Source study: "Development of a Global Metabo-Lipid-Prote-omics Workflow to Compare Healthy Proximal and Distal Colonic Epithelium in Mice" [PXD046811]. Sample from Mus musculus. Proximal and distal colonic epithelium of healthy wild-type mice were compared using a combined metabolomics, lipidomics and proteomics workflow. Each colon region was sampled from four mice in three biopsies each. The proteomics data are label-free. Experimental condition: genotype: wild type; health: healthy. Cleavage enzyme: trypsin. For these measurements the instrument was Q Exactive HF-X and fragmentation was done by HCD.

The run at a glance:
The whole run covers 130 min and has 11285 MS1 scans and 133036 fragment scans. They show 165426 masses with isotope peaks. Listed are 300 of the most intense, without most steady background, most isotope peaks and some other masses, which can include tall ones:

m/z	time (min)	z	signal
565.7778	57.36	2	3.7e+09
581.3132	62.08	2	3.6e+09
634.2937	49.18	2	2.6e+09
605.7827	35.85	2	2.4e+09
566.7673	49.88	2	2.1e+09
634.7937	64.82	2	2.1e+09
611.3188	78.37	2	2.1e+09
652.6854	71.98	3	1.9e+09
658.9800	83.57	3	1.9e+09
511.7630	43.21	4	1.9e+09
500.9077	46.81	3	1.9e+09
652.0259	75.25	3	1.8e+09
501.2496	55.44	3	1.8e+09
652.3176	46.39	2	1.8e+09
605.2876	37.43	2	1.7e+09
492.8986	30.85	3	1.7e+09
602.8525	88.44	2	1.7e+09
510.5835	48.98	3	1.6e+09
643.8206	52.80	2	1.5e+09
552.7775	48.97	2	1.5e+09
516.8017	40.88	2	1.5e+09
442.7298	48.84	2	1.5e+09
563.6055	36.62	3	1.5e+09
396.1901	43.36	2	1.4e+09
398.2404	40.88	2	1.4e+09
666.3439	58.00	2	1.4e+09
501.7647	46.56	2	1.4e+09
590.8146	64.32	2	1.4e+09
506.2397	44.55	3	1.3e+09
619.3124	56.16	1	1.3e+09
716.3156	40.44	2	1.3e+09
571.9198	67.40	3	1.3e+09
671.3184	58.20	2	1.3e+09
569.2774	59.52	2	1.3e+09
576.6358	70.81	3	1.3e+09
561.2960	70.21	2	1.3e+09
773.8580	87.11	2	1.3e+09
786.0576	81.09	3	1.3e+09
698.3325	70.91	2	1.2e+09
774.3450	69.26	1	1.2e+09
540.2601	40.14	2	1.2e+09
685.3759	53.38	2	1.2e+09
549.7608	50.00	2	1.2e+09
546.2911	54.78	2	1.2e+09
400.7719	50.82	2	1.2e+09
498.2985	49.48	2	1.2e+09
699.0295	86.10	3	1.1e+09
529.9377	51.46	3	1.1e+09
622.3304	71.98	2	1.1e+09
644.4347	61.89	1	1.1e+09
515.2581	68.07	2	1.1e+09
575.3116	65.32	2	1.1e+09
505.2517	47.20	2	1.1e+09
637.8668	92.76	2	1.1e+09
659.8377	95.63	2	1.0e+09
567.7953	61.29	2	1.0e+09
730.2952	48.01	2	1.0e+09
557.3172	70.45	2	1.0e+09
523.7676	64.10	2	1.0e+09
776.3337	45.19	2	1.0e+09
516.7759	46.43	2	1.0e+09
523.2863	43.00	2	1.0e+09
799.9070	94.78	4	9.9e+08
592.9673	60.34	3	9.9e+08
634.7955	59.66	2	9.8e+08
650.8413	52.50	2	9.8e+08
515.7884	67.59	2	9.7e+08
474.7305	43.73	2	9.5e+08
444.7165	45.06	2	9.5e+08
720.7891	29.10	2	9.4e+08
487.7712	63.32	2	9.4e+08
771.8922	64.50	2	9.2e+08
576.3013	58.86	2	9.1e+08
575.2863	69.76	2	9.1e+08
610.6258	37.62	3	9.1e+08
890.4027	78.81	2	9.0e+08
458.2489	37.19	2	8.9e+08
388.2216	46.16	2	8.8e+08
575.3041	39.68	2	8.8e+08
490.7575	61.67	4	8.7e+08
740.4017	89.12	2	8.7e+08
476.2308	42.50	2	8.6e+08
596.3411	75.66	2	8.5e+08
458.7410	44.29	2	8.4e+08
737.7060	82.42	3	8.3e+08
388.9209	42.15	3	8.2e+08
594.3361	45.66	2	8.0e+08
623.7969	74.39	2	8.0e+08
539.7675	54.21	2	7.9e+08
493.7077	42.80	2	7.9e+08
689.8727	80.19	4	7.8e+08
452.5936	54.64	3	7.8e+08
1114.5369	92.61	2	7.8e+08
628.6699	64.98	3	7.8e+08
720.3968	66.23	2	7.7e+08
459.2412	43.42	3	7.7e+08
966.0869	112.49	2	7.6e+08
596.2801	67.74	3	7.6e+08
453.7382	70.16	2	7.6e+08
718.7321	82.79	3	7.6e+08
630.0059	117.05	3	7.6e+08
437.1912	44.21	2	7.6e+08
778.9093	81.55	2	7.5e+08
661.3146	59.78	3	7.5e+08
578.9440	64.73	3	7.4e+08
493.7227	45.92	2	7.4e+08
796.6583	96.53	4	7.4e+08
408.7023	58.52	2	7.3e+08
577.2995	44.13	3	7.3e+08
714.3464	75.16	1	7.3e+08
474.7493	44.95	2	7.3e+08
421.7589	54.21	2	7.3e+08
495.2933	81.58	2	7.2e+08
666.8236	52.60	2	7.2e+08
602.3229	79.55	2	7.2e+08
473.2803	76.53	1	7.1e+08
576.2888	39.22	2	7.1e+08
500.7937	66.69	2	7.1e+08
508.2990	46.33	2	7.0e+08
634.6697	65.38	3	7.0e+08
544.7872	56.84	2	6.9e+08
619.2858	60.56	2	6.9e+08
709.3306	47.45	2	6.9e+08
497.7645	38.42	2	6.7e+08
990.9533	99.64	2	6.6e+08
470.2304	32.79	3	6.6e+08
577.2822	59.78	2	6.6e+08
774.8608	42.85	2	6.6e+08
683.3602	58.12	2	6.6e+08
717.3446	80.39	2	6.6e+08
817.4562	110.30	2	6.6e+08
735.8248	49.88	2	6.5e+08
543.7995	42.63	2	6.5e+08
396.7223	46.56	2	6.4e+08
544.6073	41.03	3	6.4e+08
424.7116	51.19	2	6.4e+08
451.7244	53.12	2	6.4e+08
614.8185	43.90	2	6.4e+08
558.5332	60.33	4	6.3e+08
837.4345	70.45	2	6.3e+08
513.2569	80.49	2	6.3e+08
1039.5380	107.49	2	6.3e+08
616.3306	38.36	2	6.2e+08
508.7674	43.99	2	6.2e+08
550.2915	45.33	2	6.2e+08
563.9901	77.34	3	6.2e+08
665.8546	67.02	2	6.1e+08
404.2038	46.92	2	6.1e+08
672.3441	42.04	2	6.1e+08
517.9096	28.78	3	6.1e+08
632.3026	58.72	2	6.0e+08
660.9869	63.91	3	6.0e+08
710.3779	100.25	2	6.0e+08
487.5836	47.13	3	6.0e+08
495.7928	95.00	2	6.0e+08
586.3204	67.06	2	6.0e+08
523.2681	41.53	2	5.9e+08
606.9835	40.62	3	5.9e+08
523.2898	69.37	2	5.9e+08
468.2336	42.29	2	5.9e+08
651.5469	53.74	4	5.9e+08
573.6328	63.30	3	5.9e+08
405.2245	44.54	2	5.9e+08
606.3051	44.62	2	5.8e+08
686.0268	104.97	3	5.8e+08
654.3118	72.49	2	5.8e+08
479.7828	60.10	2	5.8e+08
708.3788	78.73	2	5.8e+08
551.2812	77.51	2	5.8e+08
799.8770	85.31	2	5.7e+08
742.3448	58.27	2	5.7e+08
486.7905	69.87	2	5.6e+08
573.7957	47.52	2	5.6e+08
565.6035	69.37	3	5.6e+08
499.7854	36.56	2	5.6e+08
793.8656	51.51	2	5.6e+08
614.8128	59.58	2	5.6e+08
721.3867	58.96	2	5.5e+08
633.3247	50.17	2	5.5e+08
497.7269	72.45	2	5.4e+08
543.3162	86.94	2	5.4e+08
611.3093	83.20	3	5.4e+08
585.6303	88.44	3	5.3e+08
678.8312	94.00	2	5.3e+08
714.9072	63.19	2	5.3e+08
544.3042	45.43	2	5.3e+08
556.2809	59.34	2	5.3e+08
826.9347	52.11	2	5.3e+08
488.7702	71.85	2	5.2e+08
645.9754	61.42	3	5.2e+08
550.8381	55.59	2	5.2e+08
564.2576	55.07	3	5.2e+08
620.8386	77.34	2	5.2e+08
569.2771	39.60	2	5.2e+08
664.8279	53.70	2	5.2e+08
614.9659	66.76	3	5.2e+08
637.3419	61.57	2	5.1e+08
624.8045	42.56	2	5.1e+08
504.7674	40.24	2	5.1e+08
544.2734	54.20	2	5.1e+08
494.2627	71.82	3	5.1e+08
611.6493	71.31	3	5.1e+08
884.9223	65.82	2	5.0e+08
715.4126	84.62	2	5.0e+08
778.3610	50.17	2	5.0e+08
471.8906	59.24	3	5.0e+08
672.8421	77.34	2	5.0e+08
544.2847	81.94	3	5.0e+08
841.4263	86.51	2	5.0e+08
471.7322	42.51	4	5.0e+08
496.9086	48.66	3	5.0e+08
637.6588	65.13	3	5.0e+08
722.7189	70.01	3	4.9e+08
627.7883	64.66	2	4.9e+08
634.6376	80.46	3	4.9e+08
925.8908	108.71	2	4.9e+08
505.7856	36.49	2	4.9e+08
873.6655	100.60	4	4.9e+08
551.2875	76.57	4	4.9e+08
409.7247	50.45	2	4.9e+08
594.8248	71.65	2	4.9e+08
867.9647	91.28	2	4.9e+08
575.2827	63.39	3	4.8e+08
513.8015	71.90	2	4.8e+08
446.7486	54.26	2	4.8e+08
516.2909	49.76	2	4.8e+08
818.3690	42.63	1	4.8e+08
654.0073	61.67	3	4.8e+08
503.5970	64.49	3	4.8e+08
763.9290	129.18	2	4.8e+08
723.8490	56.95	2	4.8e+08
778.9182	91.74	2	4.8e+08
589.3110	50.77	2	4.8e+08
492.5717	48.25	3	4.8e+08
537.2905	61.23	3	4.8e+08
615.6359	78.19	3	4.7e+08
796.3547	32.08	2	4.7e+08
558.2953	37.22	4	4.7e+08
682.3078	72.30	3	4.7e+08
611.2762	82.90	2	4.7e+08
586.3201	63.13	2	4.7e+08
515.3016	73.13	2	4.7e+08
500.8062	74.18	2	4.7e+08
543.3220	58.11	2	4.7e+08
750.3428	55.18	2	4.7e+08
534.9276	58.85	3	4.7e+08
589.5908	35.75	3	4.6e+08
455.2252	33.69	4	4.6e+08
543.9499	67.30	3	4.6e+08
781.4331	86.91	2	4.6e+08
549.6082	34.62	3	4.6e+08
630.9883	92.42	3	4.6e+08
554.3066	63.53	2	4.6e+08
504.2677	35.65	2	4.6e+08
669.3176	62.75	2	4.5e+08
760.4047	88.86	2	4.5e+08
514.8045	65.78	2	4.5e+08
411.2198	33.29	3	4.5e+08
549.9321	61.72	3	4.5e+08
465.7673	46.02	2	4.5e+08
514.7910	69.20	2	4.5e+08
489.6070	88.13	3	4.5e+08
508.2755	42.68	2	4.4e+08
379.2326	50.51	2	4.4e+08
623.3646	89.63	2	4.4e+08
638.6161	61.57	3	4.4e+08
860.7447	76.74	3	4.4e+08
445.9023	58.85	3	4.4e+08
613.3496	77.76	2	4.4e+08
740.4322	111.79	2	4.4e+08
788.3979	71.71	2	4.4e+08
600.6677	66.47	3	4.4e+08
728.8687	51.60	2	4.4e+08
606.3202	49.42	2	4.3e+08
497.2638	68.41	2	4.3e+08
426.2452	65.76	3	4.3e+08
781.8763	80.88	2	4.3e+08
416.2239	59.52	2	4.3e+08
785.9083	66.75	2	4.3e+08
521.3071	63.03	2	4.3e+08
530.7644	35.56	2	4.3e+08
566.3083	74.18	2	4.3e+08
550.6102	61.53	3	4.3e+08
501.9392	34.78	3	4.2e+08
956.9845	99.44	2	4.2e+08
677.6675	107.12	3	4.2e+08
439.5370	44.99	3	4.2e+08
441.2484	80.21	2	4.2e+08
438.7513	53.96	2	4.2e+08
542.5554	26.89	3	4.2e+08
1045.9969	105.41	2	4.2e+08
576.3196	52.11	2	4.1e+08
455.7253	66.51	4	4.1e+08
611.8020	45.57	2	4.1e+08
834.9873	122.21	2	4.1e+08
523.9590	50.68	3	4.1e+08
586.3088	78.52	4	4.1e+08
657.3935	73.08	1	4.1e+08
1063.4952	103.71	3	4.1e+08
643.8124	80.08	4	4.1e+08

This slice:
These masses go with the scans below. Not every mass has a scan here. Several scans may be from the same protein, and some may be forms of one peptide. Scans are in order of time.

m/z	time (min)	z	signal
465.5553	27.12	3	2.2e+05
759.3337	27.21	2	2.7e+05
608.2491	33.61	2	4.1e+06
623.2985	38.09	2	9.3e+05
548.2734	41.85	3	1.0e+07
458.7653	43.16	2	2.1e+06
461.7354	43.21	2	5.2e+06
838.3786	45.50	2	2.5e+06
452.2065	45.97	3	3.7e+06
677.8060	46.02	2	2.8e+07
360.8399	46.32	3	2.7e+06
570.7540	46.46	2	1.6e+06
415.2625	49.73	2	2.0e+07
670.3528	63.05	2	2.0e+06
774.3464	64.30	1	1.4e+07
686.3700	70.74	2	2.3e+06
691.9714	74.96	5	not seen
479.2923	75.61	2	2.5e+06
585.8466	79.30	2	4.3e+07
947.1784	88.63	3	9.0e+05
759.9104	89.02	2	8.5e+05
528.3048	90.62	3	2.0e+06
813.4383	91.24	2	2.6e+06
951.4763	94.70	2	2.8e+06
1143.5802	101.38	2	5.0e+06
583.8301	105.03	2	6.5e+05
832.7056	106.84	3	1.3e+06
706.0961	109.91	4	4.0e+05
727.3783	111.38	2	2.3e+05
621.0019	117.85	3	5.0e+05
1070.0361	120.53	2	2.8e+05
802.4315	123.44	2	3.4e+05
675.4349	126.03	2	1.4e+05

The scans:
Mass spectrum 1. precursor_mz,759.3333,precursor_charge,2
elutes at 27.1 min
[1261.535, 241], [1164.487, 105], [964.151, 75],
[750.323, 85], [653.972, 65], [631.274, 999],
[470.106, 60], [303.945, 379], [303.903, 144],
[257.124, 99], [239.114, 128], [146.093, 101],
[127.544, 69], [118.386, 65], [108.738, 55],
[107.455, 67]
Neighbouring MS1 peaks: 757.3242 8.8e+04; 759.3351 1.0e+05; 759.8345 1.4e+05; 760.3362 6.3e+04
Candidates, best first:
1) QQPPSSAC[+57.0215]AAC[+57.0215]GQR - 60%
Protein: MICAL-like protein 1 (Micall1, Q8BGT6), if the peptide is right
Annotation:
239.114 b2-H2O
257.124 b2
631.274 y12++
750.323 prec-H2O++
1164.487 y11
1261.535 y12

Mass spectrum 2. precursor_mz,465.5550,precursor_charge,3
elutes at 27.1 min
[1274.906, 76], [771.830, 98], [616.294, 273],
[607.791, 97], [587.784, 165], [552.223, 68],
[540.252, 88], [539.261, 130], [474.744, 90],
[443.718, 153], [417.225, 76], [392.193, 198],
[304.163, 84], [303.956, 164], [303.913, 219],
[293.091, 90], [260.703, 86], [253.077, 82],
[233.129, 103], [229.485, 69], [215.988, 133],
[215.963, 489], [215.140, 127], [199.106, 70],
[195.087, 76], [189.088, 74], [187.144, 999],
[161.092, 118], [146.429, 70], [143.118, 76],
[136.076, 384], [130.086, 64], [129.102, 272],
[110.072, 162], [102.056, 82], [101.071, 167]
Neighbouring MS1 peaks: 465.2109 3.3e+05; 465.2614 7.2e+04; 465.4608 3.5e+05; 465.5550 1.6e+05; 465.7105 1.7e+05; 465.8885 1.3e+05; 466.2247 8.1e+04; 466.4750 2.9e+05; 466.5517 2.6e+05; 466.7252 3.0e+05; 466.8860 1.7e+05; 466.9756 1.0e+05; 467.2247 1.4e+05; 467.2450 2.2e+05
Candidates, best first:
1) YGPEDKENMRR - 99%
Protein: Bis(5'-adenosyl)-triphosphatase enpp4 (Enpp4, Q8BTJ4)
Annotation:
102.056 imm. E
136.076 imm. Y
392.193 y9+++
417.225 y6++
474.744 y7++
539.261 y8++
587.784 y9++
607.791 y10-NH3++
616.294 y10++

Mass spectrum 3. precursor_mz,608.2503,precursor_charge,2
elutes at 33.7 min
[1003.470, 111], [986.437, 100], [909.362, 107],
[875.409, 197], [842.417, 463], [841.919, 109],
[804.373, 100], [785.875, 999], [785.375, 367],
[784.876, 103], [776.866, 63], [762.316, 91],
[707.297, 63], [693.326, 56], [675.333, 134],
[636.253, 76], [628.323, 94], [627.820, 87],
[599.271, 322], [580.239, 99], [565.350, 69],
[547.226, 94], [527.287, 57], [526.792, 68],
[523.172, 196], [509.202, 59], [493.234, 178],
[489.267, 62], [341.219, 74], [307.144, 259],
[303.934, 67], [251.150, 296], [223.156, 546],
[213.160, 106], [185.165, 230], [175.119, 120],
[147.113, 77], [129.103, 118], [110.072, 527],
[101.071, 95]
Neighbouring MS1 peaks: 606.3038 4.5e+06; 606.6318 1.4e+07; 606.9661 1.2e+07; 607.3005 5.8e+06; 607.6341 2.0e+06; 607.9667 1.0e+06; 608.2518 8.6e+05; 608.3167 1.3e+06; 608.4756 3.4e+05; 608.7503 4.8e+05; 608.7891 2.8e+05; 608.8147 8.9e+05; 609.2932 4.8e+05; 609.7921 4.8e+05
Candidates, best first:
1) C[+39.9949]GGAGHIASDC[+57.0215]K - 35%
Protein: Splicing factor 1 (Sf1, Q64213), if the peptide is right
Annotation:
110.072 imm. H
129.103 y1-H2O
147.113 y1
307.144 y2
509.202 y4
523.172 b6
580.239 y5
636.253 b7
693.326 y6
707.297 b8
909.362 b10

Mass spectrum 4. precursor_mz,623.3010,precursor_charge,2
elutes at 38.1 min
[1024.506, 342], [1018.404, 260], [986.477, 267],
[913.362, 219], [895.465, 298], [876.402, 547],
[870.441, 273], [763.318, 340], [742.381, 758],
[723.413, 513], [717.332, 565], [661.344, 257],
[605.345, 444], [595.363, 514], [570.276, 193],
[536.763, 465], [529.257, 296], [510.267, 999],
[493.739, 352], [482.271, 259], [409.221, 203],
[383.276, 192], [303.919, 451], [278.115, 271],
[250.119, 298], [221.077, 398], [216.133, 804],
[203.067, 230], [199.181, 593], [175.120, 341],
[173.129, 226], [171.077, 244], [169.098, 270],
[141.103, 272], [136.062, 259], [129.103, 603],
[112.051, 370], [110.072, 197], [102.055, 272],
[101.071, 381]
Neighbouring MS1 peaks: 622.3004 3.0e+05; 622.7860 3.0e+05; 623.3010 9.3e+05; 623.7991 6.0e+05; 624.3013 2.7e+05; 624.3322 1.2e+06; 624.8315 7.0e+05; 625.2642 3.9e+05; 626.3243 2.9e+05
Candidates, best first:
1) TSAPATPEMQGR - 90%
Protein: Innate immunity activator protein (Inava, Q7TN12)
Annotation:
101.071 imm. Q
102.055 imm. E
171.077 b2-H2O
175.120 y1
493.739 y9++
529.257 b6
717.332 y6
986.477 y9

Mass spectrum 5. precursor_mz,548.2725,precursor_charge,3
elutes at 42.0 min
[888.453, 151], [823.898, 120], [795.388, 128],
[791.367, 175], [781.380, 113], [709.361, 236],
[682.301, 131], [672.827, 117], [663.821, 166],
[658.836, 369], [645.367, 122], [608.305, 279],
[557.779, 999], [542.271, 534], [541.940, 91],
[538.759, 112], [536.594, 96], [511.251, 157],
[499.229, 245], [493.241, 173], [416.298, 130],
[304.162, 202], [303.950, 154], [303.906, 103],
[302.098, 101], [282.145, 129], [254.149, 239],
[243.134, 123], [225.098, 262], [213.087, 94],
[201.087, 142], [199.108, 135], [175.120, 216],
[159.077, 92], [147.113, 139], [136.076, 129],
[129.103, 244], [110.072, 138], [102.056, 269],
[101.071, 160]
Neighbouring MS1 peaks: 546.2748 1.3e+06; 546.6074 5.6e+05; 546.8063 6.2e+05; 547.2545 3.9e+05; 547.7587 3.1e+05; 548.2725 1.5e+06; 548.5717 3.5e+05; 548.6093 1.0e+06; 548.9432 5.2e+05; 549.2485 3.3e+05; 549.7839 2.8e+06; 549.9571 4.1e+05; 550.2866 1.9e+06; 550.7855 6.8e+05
Candidates, best first:
1) QGIETPEDQNDLRK - 99%
Protein: Splicing factor 1 (Sf1, Q64213)
Annotation:
101.071 a1
102.056 imm. E
129.103 y1-H2O
147.113 y1
282.145 b3-NH3
416.298 y3
511.251 b5-H2O
542.271 prec-H2O+++
557.779 y9++
608.305 y10++
645.367 y5
663.821 y11-H2O++
672.827 y11++
888.453 y7

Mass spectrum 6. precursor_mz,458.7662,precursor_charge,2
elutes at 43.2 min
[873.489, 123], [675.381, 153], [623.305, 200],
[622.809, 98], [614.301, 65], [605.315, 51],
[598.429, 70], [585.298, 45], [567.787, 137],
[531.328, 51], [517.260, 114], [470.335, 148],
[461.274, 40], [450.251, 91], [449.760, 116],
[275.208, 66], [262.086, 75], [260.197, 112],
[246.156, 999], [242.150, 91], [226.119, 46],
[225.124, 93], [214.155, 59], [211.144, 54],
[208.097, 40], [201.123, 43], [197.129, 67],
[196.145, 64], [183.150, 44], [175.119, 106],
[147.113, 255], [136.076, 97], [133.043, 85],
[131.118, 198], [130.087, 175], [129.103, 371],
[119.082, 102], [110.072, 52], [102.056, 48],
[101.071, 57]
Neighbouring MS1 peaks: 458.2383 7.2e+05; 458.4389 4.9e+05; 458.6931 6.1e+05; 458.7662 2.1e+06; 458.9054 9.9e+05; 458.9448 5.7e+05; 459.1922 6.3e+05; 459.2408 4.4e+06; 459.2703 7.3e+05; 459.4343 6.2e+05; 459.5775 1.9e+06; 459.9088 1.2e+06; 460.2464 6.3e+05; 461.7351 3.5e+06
Candidates, best first:
1) QLGSAALTR - 90%
Protein: ADP-ribosylation factor GTPase-activating protein 2 (Arfgap2, Q99K28)
Annotation:
101.071 a1
175.119 y1
214.155 a2
225.124 b2-NH3
242.150 b2
449.760 prec-H2O++
450.251 prec-NH3++
531.328 y5
675.381 y7

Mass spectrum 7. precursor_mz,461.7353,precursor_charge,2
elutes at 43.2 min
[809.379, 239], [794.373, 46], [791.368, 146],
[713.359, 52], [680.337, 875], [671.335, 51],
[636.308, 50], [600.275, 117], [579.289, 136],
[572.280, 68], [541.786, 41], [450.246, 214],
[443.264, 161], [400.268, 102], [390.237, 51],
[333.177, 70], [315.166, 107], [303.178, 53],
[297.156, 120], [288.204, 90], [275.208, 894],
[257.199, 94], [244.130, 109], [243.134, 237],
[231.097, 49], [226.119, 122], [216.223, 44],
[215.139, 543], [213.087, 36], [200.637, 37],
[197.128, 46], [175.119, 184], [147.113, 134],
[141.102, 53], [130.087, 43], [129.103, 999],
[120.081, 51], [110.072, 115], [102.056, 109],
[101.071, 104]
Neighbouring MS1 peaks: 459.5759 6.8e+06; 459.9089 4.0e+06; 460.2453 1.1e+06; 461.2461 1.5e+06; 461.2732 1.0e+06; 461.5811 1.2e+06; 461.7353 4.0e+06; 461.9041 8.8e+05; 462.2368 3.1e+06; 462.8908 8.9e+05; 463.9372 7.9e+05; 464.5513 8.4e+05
Candidates, best first:
1) LETEFQR - 90%
Annotation:
101.071 imm. Q
102.056 imm. E
120.081 imm. F
175.119 y1
215.139 a2
243.134 b2
303.178 y2
450.246 y3
579.289 y4
680.337 y5
791.368 y6-H2O
809.379 y6

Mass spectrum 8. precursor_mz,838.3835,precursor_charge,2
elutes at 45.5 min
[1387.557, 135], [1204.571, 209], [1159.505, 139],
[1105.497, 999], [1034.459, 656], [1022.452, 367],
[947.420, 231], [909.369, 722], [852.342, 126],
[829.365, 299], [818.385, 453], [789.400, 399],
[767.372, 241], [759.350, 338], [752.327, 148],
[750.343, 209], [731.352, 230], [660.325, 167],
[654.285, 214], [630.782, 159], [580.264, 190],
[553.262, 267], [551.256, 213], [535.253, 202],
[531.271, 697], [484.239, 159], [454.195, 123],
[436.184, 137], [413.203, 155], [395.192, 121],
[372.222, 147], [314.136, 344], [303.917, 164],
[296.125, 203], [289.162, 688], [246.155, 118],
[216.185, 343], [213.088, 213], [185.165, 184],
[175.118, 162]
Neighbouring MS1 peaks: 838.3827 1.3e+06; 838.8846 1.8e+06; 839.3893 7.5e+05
Candidates, best first:
1) SAPDTVASESAEPVC[+57.0215]R - 99%
Protein: Ubiquitin carboxyl-terminal hydrolase 16 (Usp16, Q99LG0)
Annotation:
175.118 y1
213.088 int PD
296.125 int PDT-H2O
314.136 int PDT
413.203 int PDTV
454.195 b5-H2O
484.239 int PDTVA
531.271 y4
553.262 b6-H2O
731.352 y6
750.343 y14-H2O++
759.350 y14++
818.385 y7
947.420 y8
1034.459 y9
1105.497 y10
1204.571 y11

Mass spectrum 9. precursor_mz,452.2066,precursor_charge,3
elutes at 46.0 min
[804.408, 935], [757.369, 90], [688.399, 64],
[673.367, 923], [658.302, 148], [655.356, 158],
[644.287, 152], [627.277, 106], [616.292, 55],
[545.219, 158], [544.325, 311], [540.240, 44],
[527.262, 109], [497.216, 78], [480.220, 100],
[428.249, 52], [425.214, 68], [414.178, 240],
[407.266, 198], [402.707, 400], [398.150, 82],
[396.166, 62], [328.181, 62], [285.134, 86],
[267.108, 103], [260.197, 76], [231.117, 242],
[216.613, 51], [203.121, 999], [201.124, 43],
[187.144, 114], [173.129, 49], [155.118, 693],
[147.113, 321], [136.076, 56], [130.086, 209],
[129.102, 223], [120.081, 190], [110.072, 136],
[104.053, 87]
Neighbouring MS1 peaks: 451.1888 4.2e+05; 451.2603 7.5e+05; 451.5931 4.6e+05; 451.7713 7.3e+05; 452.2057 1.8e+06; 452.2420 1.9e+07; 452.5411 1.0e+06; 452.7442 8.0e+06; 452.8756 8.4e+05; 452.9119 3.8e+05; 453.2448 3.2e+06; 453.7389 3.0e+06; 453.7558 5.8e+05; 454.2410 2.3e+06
Candidates, best first:
1) HADGVFTSDYSR - 90%
Protein: VIP peptides (Vip, P32648)
Annotation:
110.072 imm. H
120.081 imm. F
136.076 imm. Y
425.214 y3
480.220 b5
540.240 y4
627.277 b6
Another precursor seems to contribute: VMEHFIK, 2+, precursor 452.24. Ions: y1 147.113, b2 231.117, y2 260.197, y3 407.266, b4 497.216, y4 544.325, b5 644.287, y5 673.367, b6 757.369, y6 804.408

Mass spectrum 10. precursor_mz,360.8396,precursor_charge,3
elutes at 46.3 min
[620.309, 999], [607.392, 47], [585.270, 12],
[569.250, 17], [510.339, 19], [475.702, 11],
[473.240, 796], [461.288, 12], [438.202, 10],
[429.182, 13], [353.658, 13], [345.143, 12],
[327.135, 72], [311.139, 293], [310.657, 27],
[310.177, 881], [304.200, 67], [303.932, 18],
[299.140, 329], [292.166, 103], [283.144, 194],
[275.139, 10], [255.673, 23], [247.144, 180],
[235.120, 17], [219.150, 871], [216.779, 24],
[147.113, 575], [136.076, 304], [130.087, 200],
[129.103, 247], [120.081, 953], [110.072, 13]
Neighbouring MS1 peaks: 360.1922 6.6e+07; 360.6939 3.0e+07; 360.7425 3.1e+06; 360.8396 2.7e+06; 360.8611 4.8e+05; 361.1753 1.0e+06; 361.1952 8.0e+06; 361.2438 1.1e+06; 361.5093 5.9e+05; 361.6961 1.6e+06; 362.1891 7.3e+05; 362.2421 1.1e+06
Candidates, best first:
1) LFNHFC[+57.0215]SR - 90%
Protein: Protein-lysine N-trimethyltransferase SMYD5 (Smyd5, Q3TYX3)
Annotation:
110.072 imm. H
120.081 imm. F
345.143 y5-NH3++
353.658 y5++
475.702 y7-NH3++
569.250 y4

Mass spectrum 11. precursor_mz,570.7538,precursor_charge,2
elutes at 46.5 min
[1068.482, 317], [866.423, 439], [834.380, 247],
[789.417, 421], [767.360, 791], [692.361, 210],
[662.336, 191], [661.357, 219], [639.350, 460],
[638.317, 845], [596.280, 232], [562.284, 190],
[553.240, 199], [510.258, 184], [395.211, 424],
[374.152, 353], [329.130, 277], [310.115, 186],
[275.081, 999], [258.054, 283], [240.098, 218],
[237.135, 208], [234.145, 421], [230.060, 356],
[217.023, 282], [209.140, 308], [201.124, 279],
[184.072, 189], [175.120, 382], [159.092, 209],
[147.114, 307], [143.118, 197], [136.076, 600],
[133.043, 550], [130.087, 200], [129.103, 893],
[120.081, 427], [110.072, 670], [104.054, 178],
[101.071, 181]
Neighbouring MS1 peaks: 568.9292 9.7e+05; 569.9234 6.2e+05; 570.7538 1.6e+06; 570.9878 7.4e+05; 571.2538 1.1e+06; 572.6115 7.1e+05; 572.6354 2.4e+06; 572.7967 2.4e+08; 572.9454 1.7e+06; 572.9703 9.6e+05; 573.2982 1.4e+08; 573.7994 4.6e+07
Candidates, best first:
1) C[+57.0215]NVEGAFESK - 99%
Protein: Dihydropyrimidinase-like 3 (Dpysl3, E9PWE8)
Annotation:
120.081 imm. F
129.103 y1-H2O
130.087 y1-NH3
133.043 a1
147.114 y1
234.145 y2
258.054 b2-NH3
275.081 b2
374.152 b3
510.258 y4
638.317 y6
767.360 y7
866.423 y8

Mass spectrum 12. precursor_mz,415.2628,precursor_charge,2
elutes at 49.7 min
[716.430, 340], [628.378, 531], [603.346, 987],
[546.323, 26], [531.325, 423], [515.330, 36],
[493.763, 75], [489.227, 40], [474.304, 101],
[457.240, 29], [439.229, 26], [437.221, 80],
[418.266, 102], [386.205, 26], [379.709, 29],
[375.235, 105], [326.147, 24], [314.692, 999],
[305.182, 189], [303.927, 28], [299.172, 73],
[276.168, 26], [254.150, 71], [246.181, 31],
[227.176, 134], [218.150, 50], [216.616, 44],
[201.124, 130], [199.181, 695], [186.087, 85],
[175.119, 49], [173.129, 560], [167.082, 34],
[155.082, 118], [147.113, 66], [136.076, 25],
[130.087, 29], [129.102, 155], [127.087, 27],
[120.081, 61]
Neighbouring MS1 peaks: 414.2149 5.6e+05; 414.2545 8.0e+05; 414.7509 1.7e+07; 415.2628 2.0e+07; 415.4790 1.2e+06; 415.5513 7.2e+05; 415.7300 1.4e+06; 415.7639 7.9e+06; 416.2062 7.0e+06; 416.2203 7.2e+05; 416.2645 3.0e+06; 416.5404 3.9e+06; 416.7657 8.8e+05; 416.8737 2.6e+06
Candidates, best first:
1) LLGQISAK - 99%
Protein: VIP peptides (Vip, P32648)
Annotation:
129.102 y1-H2O
130.087 y1-NH3
147.113 y1
186.087 int GQ
199.181 a2
201.124 y2-NH3
218.150 y2
227.176 b2
299.172 int LGQ
305.182 y3
386.205 int GQIS
418.266 y4
546.323 y5
603.346 y6
716.430 y7

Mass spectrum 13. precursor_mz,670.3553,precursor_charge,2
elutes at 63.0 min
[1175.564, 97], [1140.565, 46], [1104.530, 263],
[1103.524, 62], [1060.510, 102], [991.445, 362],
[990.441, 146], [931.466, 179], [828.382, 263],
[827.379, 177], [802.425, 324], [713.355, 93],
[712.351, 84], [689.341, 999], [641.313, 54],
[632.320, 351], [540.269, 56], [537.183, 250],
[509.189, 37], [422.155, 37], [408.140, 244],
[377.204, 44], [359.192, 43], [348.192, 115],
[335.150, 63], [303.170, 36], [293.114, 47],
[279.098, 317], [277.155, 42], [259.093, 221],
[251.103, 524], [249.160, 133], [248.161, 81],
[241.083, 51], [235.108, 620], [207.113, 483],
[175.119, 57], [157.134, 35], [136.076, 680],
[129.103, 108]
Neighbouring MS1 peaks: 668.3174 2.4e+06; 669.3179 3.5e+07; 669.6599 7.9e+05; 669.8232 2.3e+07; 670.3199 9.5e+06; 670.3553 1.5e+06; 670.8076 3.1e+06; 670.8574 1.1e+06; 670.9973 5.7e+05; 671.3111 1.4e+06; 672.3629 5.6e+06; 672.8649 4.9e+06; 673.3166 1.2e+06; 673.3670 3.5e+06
Candidates, best first:
1) AKFLENYDAIR - 60%
Protein: Ubiquitin carboxyl-terminal hydrolase isozyme L3 (Uchl3, Q9JKB1), if the peptide is right
Annotation:
136.076 imm. Y
175.119 y1
1140.565 y9
Another precursor seems to contribute: YALYDATYETK, 2+, precursor 669.32. Ions: b2 235.108, y2 248.161, b3 348.192, y3 377.204, y4 540.269, y5 641.313, y6 712.351, y7 827.379, y8 990.441, y9 1103.524

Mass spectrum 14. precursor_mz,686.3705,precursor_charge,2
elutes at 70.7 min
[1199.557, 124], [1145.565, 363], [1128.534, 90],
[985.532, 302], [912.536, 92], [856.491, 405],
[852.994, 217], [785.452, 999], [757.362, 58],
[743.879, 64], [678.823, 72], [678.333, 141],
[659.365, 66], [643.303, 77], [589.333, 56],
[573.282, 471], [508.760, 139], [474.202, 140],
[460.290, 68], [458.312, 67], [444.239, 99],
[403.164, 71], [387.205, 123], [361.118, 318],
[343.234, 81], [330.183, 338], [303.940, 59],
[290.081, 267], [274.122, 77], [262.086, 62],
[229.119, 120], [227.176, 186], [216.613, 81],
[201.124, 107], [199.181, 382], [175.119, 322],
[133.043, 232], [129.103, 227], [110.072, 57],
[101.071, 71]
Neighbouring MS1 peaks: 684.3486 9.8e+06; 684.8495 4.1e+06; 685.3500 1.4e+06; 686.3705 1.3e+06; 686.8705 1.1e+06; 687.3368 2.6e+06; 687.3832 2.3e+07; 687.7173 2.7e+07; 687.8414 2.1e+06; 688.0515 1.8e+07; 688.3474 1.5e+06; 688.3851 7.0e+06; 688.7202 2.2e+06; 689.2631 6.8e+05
Candidates, best first:
1) ILC[+57.0215]EAPVESVVR - 99%
Protein: Aspartate--tRNA ligase, mitochondrial (Dars2, Q8BIP0)
Annotation:
133.043 imm. C(cam)
175.119 y1
199.181 a2
201.124 int VE-CO
227.176 b2
229.119 int VE
262.086 int C[+57.0215]E-CO
274.122 int LC[+57.0215]
290.081 int C[+57.0215]E
361.118 int C[+57.0215]EA
387.205 b3
403.164 int LC[+57.0215]E
460.290 y4
474.202 int LC[+57.0215]EA
573.282 y10++
589.333 y5
785.452 y7
856.491 y8
985.532 y9
1128.534 y10-NH3
1145.565 y10

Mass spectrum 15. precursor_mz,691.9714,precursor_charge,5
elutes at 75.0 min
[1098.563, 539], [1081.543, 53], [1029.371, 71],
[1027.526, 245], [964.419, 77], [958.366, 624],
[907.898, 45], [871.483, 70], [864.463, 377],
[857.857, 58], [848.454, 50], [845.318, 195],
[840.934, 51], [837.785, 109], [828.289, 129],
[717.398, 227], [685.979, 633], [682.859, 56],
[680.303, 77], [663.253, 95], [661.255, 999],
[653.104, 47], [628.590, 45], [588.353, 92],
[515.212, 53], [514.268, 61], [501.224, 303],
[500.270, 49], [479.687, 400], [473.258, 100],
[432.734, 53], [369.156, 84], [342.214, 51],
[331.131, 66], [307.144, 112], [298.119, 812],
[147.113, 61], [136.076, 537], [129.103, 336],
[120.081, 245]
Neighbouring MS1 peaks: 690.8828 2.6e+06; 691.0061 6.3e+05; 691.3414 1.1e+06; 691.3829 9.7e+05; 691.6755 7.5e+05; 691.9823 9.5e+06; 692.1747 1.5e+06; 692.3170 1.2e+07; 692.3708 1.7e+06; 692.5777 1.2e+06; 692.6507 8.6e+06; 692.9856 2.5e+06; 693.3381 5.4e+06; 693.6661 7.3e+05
Candidates, best first: unknown

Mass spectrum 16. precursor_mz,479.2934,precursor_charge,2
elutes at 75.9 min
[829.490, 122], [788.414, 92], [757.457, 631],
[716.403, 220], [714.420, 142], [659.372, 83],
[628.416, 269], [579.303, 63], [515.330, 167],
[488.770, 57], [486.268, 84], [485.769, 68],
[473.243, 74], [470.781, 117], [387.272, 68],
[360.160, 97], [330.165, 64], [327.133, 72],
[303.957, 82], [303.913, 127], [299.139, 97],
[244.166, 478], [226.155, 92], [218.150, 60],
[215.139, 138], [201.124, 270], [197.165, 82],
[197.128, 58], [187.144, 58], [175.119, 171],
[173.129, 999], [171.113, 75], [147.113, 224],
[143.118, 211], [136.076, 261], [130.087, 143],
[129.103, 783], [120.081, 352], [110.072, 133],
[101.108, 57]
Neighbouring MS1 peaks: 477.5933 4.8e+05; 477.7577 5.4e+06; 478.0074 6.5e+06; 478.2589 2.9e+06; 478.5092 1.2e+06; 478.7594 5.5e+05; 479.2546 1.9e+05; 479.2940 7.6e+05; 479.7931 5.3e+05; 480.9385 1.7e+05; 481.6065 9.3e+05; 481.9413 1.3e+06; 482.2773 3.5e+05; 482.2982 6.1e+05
Candidates, best first:
1) KLMDLLPK - 99%
Protein: Cleavage and polyadenylation specificity factor subunit 6 (Cpsf6, Q6NVF9)
Annotation:
101.108 a1
129.103 y1-H2O
130.087 y1-NH3
147.113 y1
226.155 y2-H2O
244.166 y2
360.160 int LMD
470.781 prec-NH3++
473.243 int LMDL
714.420 b6
716.403 y6
829.490 y7

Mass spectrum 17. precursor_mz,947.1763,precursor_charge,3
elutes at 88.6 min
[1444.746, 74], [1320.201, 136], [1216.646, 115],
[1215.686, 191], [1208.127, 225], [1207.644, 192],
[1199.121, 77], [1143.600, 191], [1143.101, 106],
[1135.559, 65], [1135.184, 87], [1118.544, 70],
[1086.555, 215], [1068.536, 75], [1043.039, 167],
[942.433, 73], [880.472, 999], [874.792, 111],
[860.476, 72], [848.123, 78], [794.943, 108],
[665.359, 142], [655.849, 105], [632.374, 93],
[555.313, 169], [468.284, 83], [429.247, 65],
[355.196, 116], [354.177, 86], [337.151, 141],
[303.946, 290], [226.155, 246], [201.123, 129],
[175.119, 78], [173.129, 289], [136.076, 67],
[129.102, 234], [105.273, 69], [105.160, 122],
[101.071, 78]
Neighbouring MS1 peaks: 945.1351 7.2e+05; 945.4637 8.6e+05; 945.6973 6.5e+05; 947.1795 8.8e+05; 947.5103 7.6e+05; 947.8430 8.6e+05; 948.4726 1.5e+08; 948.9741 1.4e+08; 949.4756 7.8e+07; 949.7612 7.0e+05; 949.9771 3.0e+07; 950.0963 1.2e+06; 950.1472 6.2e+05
Candidates, best first:
1) TVPKEISPDTTLLDLQNNDISELRK - 90%
Protein: Biglycan (Bgn, P28653)
Annotation:
101.071 imm. Q
129.102 y1-H2O
173.129 a2
201.123 b2
355.196 int PKE
468.284 int PKEI
555.313 b5
632.374 y5
665.359 y11++
860.476 y7
880.472 y23+++
1043.039 y18++
1086.555 y19++
1143.101 y20++
1143.600 y20++ 13C
1199.121 y21-NH3++
1207.644 y21++
1216.646 y10
1320.201 y23++
1444.746 y12

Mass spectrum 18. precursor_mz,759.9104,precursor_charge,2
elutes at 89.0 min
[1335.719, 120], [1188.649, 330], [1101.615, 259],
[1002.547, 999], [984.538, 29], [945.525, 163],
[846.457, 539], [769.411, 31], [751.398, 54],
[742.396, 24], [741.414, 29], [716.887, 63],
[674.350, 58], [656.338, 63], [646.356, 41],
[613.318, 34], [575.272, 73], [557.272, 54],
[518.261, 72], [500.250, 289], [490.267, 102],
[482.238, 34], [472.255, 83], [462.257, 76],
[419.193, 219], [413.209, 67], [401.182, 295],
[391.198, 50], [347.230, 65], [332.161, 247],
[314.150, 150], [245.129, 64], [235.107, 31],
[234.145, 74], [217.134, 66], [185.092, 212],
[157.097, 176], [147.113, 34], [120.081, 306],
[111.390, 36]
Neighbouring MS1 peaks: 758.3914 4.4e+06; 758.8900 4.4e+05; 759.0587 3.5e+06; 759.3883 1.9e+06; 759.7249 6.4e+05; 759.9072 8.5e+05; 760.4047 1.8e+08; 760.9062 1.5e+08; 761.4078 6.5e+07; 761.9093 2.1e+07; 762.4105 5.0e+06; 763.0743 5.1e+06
Candidates, best first:
1) KSDIPDSALGIFQK - 55%
2) SRFGPSGPKEQISK at M+1 - 5%
Protein: Dynein axonemal heavy chain 11 (Dnah11, E9Q7N9), if the peptide is right
Annotation (first sequence):
120.081 imm. F
147.113 y1
656.338 b6
751.398 prec-NH3++
846.457 y8-NH3
1188.649 y11
Another precursor seems to contribute: SPFSVGVSPSLDLSK, 2+, precursor 760.40. Ions: b2 185.092, y2 234.145, b3 332.161, y3 347.230, b4 419.193, y4 462.257, b5 518.261, b7 674.350, y9 945.525, y10 1002.547, y11 1101.615, y13 1335.719

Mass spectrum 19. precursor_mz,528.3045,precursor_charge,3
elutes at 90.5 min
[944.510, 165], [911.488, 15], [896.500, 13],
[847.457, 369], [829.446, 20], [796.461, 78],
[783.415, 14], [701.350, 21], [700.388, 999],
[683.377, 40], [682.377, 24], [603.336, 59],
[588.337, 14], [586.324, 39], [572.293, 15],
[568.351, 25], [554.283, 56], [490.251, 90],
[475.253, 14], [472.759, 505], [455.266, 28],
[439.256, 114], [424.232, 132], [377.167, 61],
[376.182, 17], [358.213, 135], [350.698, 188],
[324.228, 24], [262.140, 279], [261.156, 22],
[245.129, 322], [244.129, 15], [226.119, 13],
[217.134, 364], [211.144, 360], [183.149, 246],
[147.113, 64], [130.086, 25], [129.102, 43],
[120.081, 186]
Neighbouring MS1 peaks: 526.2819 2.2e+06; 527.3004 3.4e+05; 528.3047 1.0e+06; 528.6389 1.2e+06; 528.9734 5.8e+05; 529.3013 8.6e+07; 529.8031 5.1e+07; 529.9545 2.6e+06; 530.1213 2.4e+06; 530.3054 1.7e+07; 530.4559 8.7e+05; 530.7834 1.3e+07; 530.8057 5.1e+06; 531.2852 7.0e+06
Candidates, best first:
1) GLQHLYALVLVNN[+0.9840]K - 50%
2) GLQHLYALVLVN[+0.9840]NK - 40%
Protein: Biglycan (Bgn, P28653)
Annotation (first sequence):
129.102 y1-H2O
130.086 y1-NH3
147.113 y1
244.129 y2-H2O
262.140 y2
376.182 y3
475.253 y4
588.337 y5
783.415 b7
896.500 b8

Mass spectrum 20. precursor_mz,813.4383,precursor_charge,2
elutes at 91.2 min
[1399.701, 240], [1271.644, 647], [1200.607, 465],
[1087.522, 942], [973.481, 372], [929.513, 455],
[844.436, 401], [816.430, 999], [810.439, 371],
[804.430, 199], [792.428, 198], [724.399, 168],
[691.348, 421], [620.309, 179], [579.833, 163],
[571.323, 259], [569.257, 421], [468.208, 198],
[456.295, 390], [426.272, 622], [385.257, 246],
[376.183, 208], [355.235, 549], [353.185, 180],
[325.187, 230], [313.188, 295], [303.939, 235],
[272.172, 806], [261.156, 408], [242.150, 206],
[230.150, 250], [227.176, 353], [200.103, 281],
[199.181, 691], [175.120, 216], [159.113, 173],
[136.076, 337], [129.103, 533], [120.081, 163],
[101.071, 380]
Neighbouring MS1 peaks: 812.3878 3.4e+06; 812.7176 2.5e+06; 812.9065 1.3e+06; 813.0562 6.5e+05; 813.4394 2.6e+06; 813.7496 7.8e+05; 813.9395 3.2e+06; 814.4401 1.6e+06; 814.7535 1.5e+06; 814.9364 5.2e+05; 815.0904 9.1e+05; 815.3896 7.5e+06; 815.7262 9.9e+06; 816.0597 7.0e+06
Candidates, best first:
1) IIQALNEC[+57.0215]LDALPR - 99%
Protein: Sedoheptulokinase (Shpk, Q9D5J6)
Annotation:
101.071 imm. Q
175.120 y1
199.181 a2
200.103 int QA
227.176 b2
242.150 int IQ
272.172 y2
313.188 int IQA
355.235 b3
385.257 y3
426.272 b4
456.295 y4
571.323 y5
691.348 y12-H2O++
804.430 prec-H2O++
844.436 y7
973.481 y8
1087.522 y9
1200.607 y10
1271.644 y11
1399.701 y12

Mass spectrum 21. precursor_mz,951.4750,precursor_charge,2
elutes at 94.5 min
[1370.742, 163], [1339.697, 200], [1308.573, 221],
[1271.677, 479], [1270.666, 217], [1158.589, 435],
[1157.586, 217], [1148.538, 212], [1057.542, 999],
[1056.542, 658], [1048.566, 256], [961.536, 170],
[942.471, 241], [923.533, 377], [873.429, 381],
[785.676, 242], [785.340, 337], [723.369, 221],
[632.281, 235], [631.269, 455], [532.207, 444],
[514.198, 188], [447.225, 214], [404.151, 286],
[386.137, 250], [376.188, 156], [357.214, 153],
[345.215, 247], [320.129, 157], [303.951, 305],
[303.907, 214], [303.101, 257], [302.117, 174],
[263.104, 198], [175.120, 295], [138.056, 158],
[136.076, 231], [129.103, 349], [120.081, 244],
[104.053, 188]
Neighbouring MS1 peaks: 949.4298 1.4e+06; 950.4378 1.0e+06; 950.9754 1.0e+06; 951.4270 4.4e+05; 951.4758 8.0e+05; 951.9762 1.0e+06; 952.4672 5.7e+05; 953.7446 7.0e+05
Candidates, best first:
1) [+43.0058]-METQVLTPHVYWAQR - 25%
Protein: Very-long-chain (3R)-3-hydroxyacyl-CoA dehydratase 3 (Hacd3, Q8K2C9), if the peptide is right
Annotation:
104.053 imm. M
136.076 imm. Y
175.120 y1
632.281 b5
723.369 y5
942.471 prec-H2O++
1056.542 y8
1157.586 y9
1270.666 y10

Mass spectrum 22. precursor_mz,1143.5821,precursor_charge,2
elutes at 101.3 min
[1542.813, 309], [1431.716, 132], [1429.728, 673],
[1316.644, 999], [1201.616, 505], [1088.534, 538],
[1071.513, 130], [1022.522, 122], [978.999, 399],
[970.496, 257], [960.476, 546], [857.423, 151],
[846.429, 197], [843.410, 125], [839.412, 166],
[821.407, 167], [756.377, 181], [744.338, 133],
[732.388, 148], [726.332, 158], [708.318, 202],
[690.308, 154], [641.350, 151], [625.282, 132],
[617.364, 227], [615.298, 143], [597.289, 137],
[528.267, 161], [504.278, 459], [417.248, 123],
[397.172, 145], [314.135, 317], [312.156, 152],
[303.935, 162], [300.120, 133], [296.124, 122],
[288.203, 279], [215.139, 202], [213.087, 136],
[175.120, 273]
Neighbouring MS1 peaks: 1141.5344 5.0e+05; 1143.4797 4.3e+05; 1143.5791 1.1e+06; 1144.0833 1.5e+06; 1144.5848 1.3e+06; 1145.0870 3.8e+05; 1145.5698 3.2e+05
Candidates, best first:
1) EISPDTTLLDLQNNDISELR - 99%
Protein: Biglycan (Bgn, P28653)
Annotation:
175.120 y1
213.087 int PD
215.139 a2
288.203 y2
296.124 int PDT-H2O
300.120 int SPD
312.156 b3-H2O
314.135 int PDT
417.248 y3
504.278 y4
528.267 int PDTTL
617.364 y5
625.282 b6-H2O
641.350 int PDTTLL
726.332 b7-H2O
732.388 y6
744.338 b7
839.412 b8-H2O
846.429 y7
857.423 b8
960.476 y8
978.999 y17++
1022.522 y18++
1071.513 y9-NH3
1088.534 y9
1201.616 y10
1316.644 y11
1429.728 y12
1542.813 y13

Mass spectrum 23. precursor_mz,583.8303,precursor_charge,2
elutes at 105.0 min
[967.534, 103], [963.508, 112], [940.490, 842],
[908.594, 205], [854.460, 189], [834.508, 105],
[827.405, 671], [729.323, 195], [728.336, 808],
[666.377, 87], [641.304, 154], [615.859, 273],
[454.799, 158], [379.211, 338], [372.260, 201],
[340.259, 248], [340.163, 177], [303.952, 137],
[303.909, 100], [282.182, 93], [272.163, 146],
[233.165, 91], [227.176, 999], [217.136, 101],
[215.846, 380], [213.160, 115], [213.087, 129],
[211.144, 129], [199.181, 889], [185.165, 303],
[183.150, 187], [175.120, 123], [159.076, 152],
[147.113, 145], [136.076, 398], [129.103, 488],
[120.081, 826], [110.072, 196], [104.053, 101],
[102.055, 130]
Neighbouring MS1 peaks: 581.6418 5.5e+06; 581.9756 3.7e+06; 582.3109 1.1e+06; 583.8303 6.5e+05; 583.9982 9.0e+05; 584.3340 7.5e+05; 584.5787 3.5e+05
Candidates, best first:
1) LLLVSFDGFR - 99%
Protein: Bis(5'-adenosyl)-triphosphatase enpp4 (Enpp4, Q8BTJ4) (or a close relative)
Annotation:
120.081 imm. F
175.120 y1
185.165 int LV-CO
199.181 a2
213.160 int LV
227.176 b2
340.259 b3
379.211 y3
641.304 y5
728.336 y6
827.405 y7
940.490 y8

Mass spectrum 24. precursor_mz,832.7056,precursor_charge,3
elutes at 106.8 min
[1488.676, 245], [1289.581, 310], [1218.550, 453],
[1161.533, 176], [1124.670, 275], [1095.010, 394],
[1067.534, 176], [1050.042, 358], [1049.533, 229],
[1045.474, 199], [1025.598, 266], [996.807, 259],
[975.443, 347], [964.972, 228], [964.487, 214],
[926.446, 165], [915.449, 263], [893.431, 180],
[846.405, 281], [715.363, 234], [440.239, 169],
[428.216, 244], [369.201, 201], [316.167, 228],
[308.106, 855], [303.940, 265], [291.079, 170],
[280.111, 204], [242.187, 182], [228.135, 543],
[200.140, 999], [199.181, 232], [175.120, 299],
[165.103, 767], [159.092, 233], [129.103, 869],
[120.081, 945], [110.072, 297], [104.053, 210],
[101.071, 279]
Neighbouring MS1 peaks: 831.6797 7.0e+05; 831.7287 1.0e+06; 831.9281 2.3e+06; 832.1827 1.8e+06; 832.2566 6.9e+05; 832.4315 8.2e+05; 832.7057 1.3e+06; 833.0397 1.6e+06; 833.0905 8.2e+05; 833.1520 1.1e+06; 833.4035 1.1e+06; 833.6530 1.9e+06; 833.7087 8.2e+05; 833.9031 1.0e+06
Candidates, best first:
1) FC[+57.0215]VDNGAMIAQAGWEMFQAGHR - 99%
Protein: tRNA N6-adenosine threonylcarbamoyltransferase (Osgep, Q8BWU5)
Annotation:
101.071 imm. Q
104.053 imm. M
110.072 imm. H
120.081 imm. F
159.092 imm. W
175.120 y1
280.111 a2
308.106 b2
316.167 int AMI
369.201 y3
440.239 y4
715.363 y6
846.405 y7
893.431 y16-H2O++
975.443 y8
1045.474 y19++
1095.010 y20++
1161.533 y9
1218.550 y10
1289.581 y11
1488.676 y13

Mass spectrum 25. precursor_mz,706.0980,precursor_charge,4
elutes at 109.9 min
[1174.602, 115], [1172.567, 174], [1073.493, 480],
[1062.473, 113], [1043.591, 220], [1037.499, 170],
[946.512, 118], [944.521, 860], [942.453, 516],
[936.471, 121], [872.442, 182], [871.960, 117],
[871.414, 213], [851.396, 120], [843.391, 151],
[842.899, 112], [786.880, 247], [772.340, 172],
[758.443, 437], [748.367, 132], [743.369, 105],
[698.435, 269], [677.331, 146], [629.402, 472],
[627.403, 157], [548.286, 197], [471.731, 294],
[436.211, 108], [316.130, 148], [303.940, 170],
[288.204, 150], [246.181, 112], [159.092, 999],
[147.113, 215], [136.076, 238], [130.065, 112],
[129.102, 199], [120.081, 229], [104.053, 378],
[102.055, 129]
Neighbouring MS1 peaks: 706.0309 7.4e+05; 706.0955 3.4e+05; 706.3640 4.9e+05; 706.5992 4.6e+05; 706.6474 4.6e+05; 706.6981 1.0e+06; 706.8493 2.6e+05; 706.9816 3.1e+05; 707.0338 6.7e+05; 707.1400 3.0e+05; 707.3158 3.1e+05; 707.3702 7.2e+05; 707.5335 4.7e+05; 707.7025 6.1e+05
Candidates, best first:
1) RPLFLAPDFDRWLDESDAEMELR - 90%
Protein: Very-long-chain (3R)-3-hydroxyacyl-CoA dehydratase 3 (Hacd3, Q8K2C9)
Annotation:
102.055 imm. E
104.053 imm. M
120.081 imm. F
159.092 imm. W
288.204 y2
548.286 y4
627.403 b5
677.331 y5
698.435 b6
748.367 y6
871.960 b14++
936.471 b15++
1037.499 b17++
1062.473 y17++
Another precursor seems to contribute: YMHSGPVVAMVWEGLNVVK, 3+, precursor 706.03. Ions: y1 147.113, y2 246.181, y6 629.402, y7 758.443, b8 871.414, b9 942.453, y8 944.521, y9 1043.591, b10 1073.493, b11 1172.567

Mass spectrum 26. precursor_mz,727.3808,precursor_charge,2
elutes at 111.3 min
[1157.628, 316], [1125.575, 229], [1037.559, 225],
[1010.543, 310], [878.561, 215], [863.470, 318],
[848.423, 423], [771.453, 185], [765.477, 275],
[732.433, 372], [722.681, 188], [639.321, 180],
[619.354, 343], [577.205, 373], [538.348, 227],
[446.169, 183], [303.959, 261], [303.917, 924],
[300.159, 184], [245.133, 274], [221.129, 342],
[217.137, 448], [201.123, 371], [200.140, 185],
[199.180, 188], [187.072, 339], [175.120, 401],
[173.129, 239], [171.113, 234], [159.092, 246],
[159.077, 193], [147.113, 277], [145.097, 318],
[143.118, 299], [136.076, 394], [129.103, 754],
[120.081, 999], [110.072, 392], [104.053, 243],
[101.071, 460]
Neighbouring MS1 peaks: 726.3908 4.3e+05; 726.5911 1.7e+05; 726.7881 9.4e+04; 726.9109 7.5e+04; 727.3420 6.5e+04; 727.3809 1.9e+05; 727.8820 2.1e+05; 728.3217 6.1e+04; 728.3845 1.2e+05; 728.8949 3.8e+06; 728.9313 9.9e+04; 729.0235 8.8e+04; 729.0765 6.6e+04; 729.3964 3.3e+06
Candidates, best first:
1) LSQDFMILW[+31.9898]LR - 85%
Protein: NHL repeat-containing protein 3 (Nhlrc3, Q8CCH2)
Annotation:
101.071 imm. Q
104.053 imm. M
120.081 imm. F
159.092 imm. W
173.129 a2
175.120 y1
201.123 b2
619.354 y4
732.433 y5
863.470 y6
1010.543 y7
1125.575 y8

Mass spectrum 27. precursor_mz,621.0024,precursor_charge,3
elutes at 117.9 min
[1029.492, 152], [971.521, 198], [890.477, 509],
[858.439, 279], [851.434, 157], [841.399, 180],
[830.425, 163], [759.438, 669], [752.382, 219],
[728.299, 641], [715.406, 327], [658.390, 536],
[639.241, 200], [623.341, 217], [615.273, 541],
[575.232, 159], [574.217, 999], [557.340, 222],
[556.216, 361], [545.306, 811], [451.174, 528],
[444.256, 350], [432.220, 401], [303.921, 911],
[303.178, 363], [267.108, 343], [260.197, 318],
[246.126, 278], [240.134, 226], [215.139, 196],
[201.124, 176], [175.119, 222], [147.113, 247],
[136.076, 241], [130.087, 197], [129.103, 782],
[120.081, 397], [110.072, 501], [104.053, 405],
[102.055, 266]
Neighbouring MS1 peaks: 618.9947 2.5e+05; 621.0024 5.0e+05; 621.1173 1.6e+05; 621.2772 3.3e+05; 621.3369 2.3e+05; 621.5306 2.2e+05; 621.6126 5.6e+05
Candidates, best first:
1) EKVLMQELMTLIEQR - 99%
Protein: MICAL-like protein 1 (Micall1, Q8BGT6)
Annotation:
102.055 a1
104.053 imm. M
175.119 y1
240.134 b2-H2O
303.178 y2
432.220 y3
545.306 y4
658.390 y5
759.438 y6
858.439 b7
890.477 y7
971.521 b8

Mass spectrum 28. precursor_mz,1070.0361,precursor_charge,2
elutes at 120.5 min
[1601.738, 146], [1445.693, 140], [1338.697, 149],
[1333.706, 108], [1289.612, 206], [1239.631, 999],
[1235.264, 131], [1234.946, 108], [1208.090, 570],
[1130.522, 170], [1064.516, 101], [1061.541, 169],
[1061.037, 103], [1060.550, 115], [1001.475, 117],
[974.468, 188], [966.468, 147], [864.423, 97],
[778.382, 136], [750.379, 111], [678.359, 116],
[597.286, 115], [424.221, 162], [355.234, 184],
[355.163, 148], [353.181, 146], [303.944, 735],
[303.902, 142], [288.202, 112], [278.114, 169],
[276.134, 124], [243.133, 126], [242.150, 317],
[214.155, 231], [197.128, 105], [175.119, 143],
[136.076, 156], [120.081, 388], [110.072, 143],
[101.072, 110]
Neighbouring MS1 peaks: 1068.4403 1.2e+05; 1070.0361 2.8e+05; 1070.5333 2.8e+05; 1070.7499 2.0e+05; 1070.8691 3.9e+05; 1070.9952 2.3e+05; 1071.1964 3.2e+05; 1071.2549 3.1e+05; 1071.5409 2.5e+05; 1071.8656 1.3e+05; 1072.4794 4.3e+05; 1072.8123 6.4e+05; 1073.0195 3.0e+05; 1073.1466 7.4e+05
Candidates, best first:
1) QLQAC[+57.0215]SLVPGFIDIFSESK - 60%
Protein: Zinc finger ZZ-type and EF-hand domain-containing protein 1 (Zzef1, Q5SSH7), if the peptide is right
Annotation:
101.072 a1
120.081 imm. F
214.155 a2
242.150 b2
353.181 b3-NH3
424.221 b4-NH3
597.286 y5
1061.037 prec-H2O++
1061.541 prec-NH3++
1239.631 y11
1338.697 y12

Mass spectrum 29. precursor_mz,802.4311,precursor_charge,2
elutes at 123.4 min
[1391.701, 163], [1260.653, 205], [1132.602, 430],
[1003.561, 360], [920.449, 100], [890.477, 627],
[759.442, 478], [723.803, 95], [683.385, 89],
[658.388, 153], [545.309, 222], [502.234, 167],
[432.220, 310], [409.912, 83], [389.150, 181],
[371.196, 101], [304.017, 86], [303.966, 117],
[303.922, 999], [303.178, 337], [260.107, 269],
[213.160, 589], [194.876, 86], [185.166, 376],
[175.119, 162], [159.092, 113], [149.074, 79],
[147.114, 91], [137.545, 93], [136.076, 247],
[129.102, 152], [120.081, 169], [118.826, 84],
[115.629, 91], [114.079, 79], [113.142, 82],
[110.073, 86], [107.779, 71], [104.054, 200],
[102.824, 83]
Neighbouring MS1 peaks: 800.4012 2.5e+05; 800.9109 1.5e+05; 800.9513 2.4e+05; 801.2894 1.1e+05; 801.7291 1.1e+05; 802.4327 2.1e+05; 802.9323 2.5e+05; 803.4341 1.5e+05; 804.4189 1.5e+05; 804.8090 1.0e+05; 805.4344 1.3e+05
Relative to scan 27, this peptide measures about 257.14 Da lighter. The peaks in common include scan 27's y1, y2, y3, y4, y5, y6 and y7.
Candidates, best first:
1) VLMQELMTLIEQR - 99%
Protein: MICAL-like protein 1 (Micall1, Q8BGT6)
Annotation:
104.054 imm. M
175.119 y1
185.166 a2
213.160 b2
260.107 int MQ
303.178 y2
389.150 int MQE
432.220 y3
502.234 int LMQE
545.309 y4
658.388 y5
759.442 y6
890.477 y7
1003.561 y8
1132.602 y9
1260.653 y10
1391.701 y11

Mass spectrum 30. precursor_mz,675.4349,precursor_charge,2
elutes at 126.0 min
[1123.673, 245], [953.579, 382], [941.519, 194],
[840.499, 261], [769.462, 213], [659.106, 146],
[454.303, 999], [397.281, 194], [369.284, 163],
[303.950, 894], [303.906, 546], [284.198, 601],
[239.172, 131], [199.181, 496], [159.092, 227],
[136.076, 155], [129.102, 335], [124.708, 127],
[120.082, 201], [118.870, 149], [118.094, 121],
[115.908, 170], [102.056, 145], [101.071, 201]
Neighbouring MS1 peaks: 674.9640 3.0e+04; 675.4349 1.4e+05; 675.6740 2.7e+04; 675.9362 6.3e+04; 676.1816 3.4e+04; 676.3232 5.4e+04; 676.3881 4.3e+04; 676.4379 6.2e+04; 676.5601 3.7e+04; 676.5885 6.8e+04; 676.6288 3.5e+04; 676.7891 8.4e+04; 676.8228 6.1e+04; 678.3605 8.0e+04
Candidates, best first:
1) ILGLLAAMLPPIK - 99%
Protein: Zinc finger ZZ-type and EF-hand domain-containing protein 1 (Zzef1, Q5SSH7)
Annotation:
129.102 y1-H2O
199.181 a2
284.198 b3
369.284 a4
397.281 b4
454.303 y4
769.462 y7
840.499 y8
953.579 y9
1123.673 y11

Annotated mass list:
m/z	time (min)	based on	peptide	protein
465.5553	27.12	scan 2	YGPEDKENMRR	Enpp4
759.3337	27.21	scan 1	QQPPSSAC[+57.0215]AAC[+57.0215]GQR (uncertain)	Micall1, if the peptide is right
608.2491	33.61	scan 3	C[+39.9949]GGAGHIASDC[+57.0215]K (only a guess)	Sf1, if the peptide is right
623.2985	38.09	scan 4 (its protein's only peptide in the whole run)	TSAPATPEMQGR	Inava (rests on one peptide)
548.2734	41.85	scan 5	QGIETPEDQNDLRK	Sf1
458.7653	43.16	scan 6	QLGSAALTR	Arfgap2
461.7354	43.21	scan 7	LETEFQR	-
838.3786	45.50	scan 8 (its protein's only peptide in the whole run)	SAPDTVASESAEPVC[+57.0215]R	Usp16 (rests on one peptide)
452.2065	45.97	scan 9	HADGVFTSDYSR	Vip
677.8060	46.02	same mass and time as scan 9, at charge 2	HADGVFTSDYSR	Vip
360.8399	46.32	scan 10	LFNHFC[+57.0215]SR	Smyd5
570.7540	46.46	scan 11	C[+57.0215]NVEGAFESK	Dpysl3
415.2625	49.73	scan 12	LLGQISAK	Vip
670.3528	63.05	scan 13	AKFLENYDAIR (uncertain)	Uchl3, if the peptide is right
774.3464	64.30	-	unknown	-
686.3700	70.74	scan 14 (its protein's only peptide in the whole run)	ILC[+57.0215]EAPVESVVR	Dars2 (rests on one peptide)
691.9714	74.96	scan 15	unknown	-
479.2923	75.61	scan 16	KLMDLLPK	Cpsf6
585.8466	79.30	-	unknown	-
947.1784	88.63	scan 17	TVPKEISPDTTLLDLQNNDISELRK	Bgn
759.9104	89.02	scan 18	KSDIPDSALGIFQK (uncertain)	Dnah11, if the peptide is right
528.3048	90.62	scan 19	GLQHLYALVLVNN[+0.9840]K (site uncertain)	Bgn
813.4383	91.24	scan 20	IIQALNEC[+57.0215]LDALPR	Shpk
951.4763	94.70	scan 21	[+43.0058]-METQVLTPHVYWAQR (only a guess)	Hacd3, if the peptide is right
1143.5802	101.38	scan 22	EISPDTTLLDLQNNDISELR	Bgn
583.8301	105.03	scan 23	LLLVSFDGFR	Enpp4 (or a close relative)
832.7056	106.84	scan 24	FC[+57.0215]VDNGAMIAQAGWEMFQAGHR	Osgep
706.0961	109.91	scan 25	RPLFLAPDFDRWLDESDAEMELR	Hacd3
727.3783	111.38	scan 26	LSQDFMILW[+31.9898]LR	Nhlrc3
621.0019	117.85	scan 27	EKVLMQELMTLIEQR	Micall1
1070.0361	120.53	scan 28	QLQAC[+57.0215]SLVPGFIDIFSESK (uncertain)	Zzef1, if the peptide is right
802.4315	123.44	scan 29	VLMQELMTLIEQR	Micall1
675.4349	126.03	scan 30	ILGLLAAMLPPIK	Zzef1

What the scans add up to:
- Scans 2 and 23: 2 peptides of Bis(5'-adenosyl)-triphosphatase enpp4 (Enpp4, Q8BTJ4). These scans cover residues 31-40 and 198-208 of its 456 residues. 1 of the peptides could also come from a close relative.
- Scans 9 and 12: 2 peptides of VIP peptides (Vip, P32648). These scans cover residues 81-100 of its 170 residues.
- Scans 17, 19 and 22: 3 peptides of Biglycan (Bgn, P28653). These scans cover residues 84-108 and 113-126 of its 369 residues.
- Scans 27 and 29: 2 peptides of MICAL-like protein 1 (Micall1, Q8BGT6). These scans cover residues 788-802 of its 870 residues. Scan 1 may belong here too.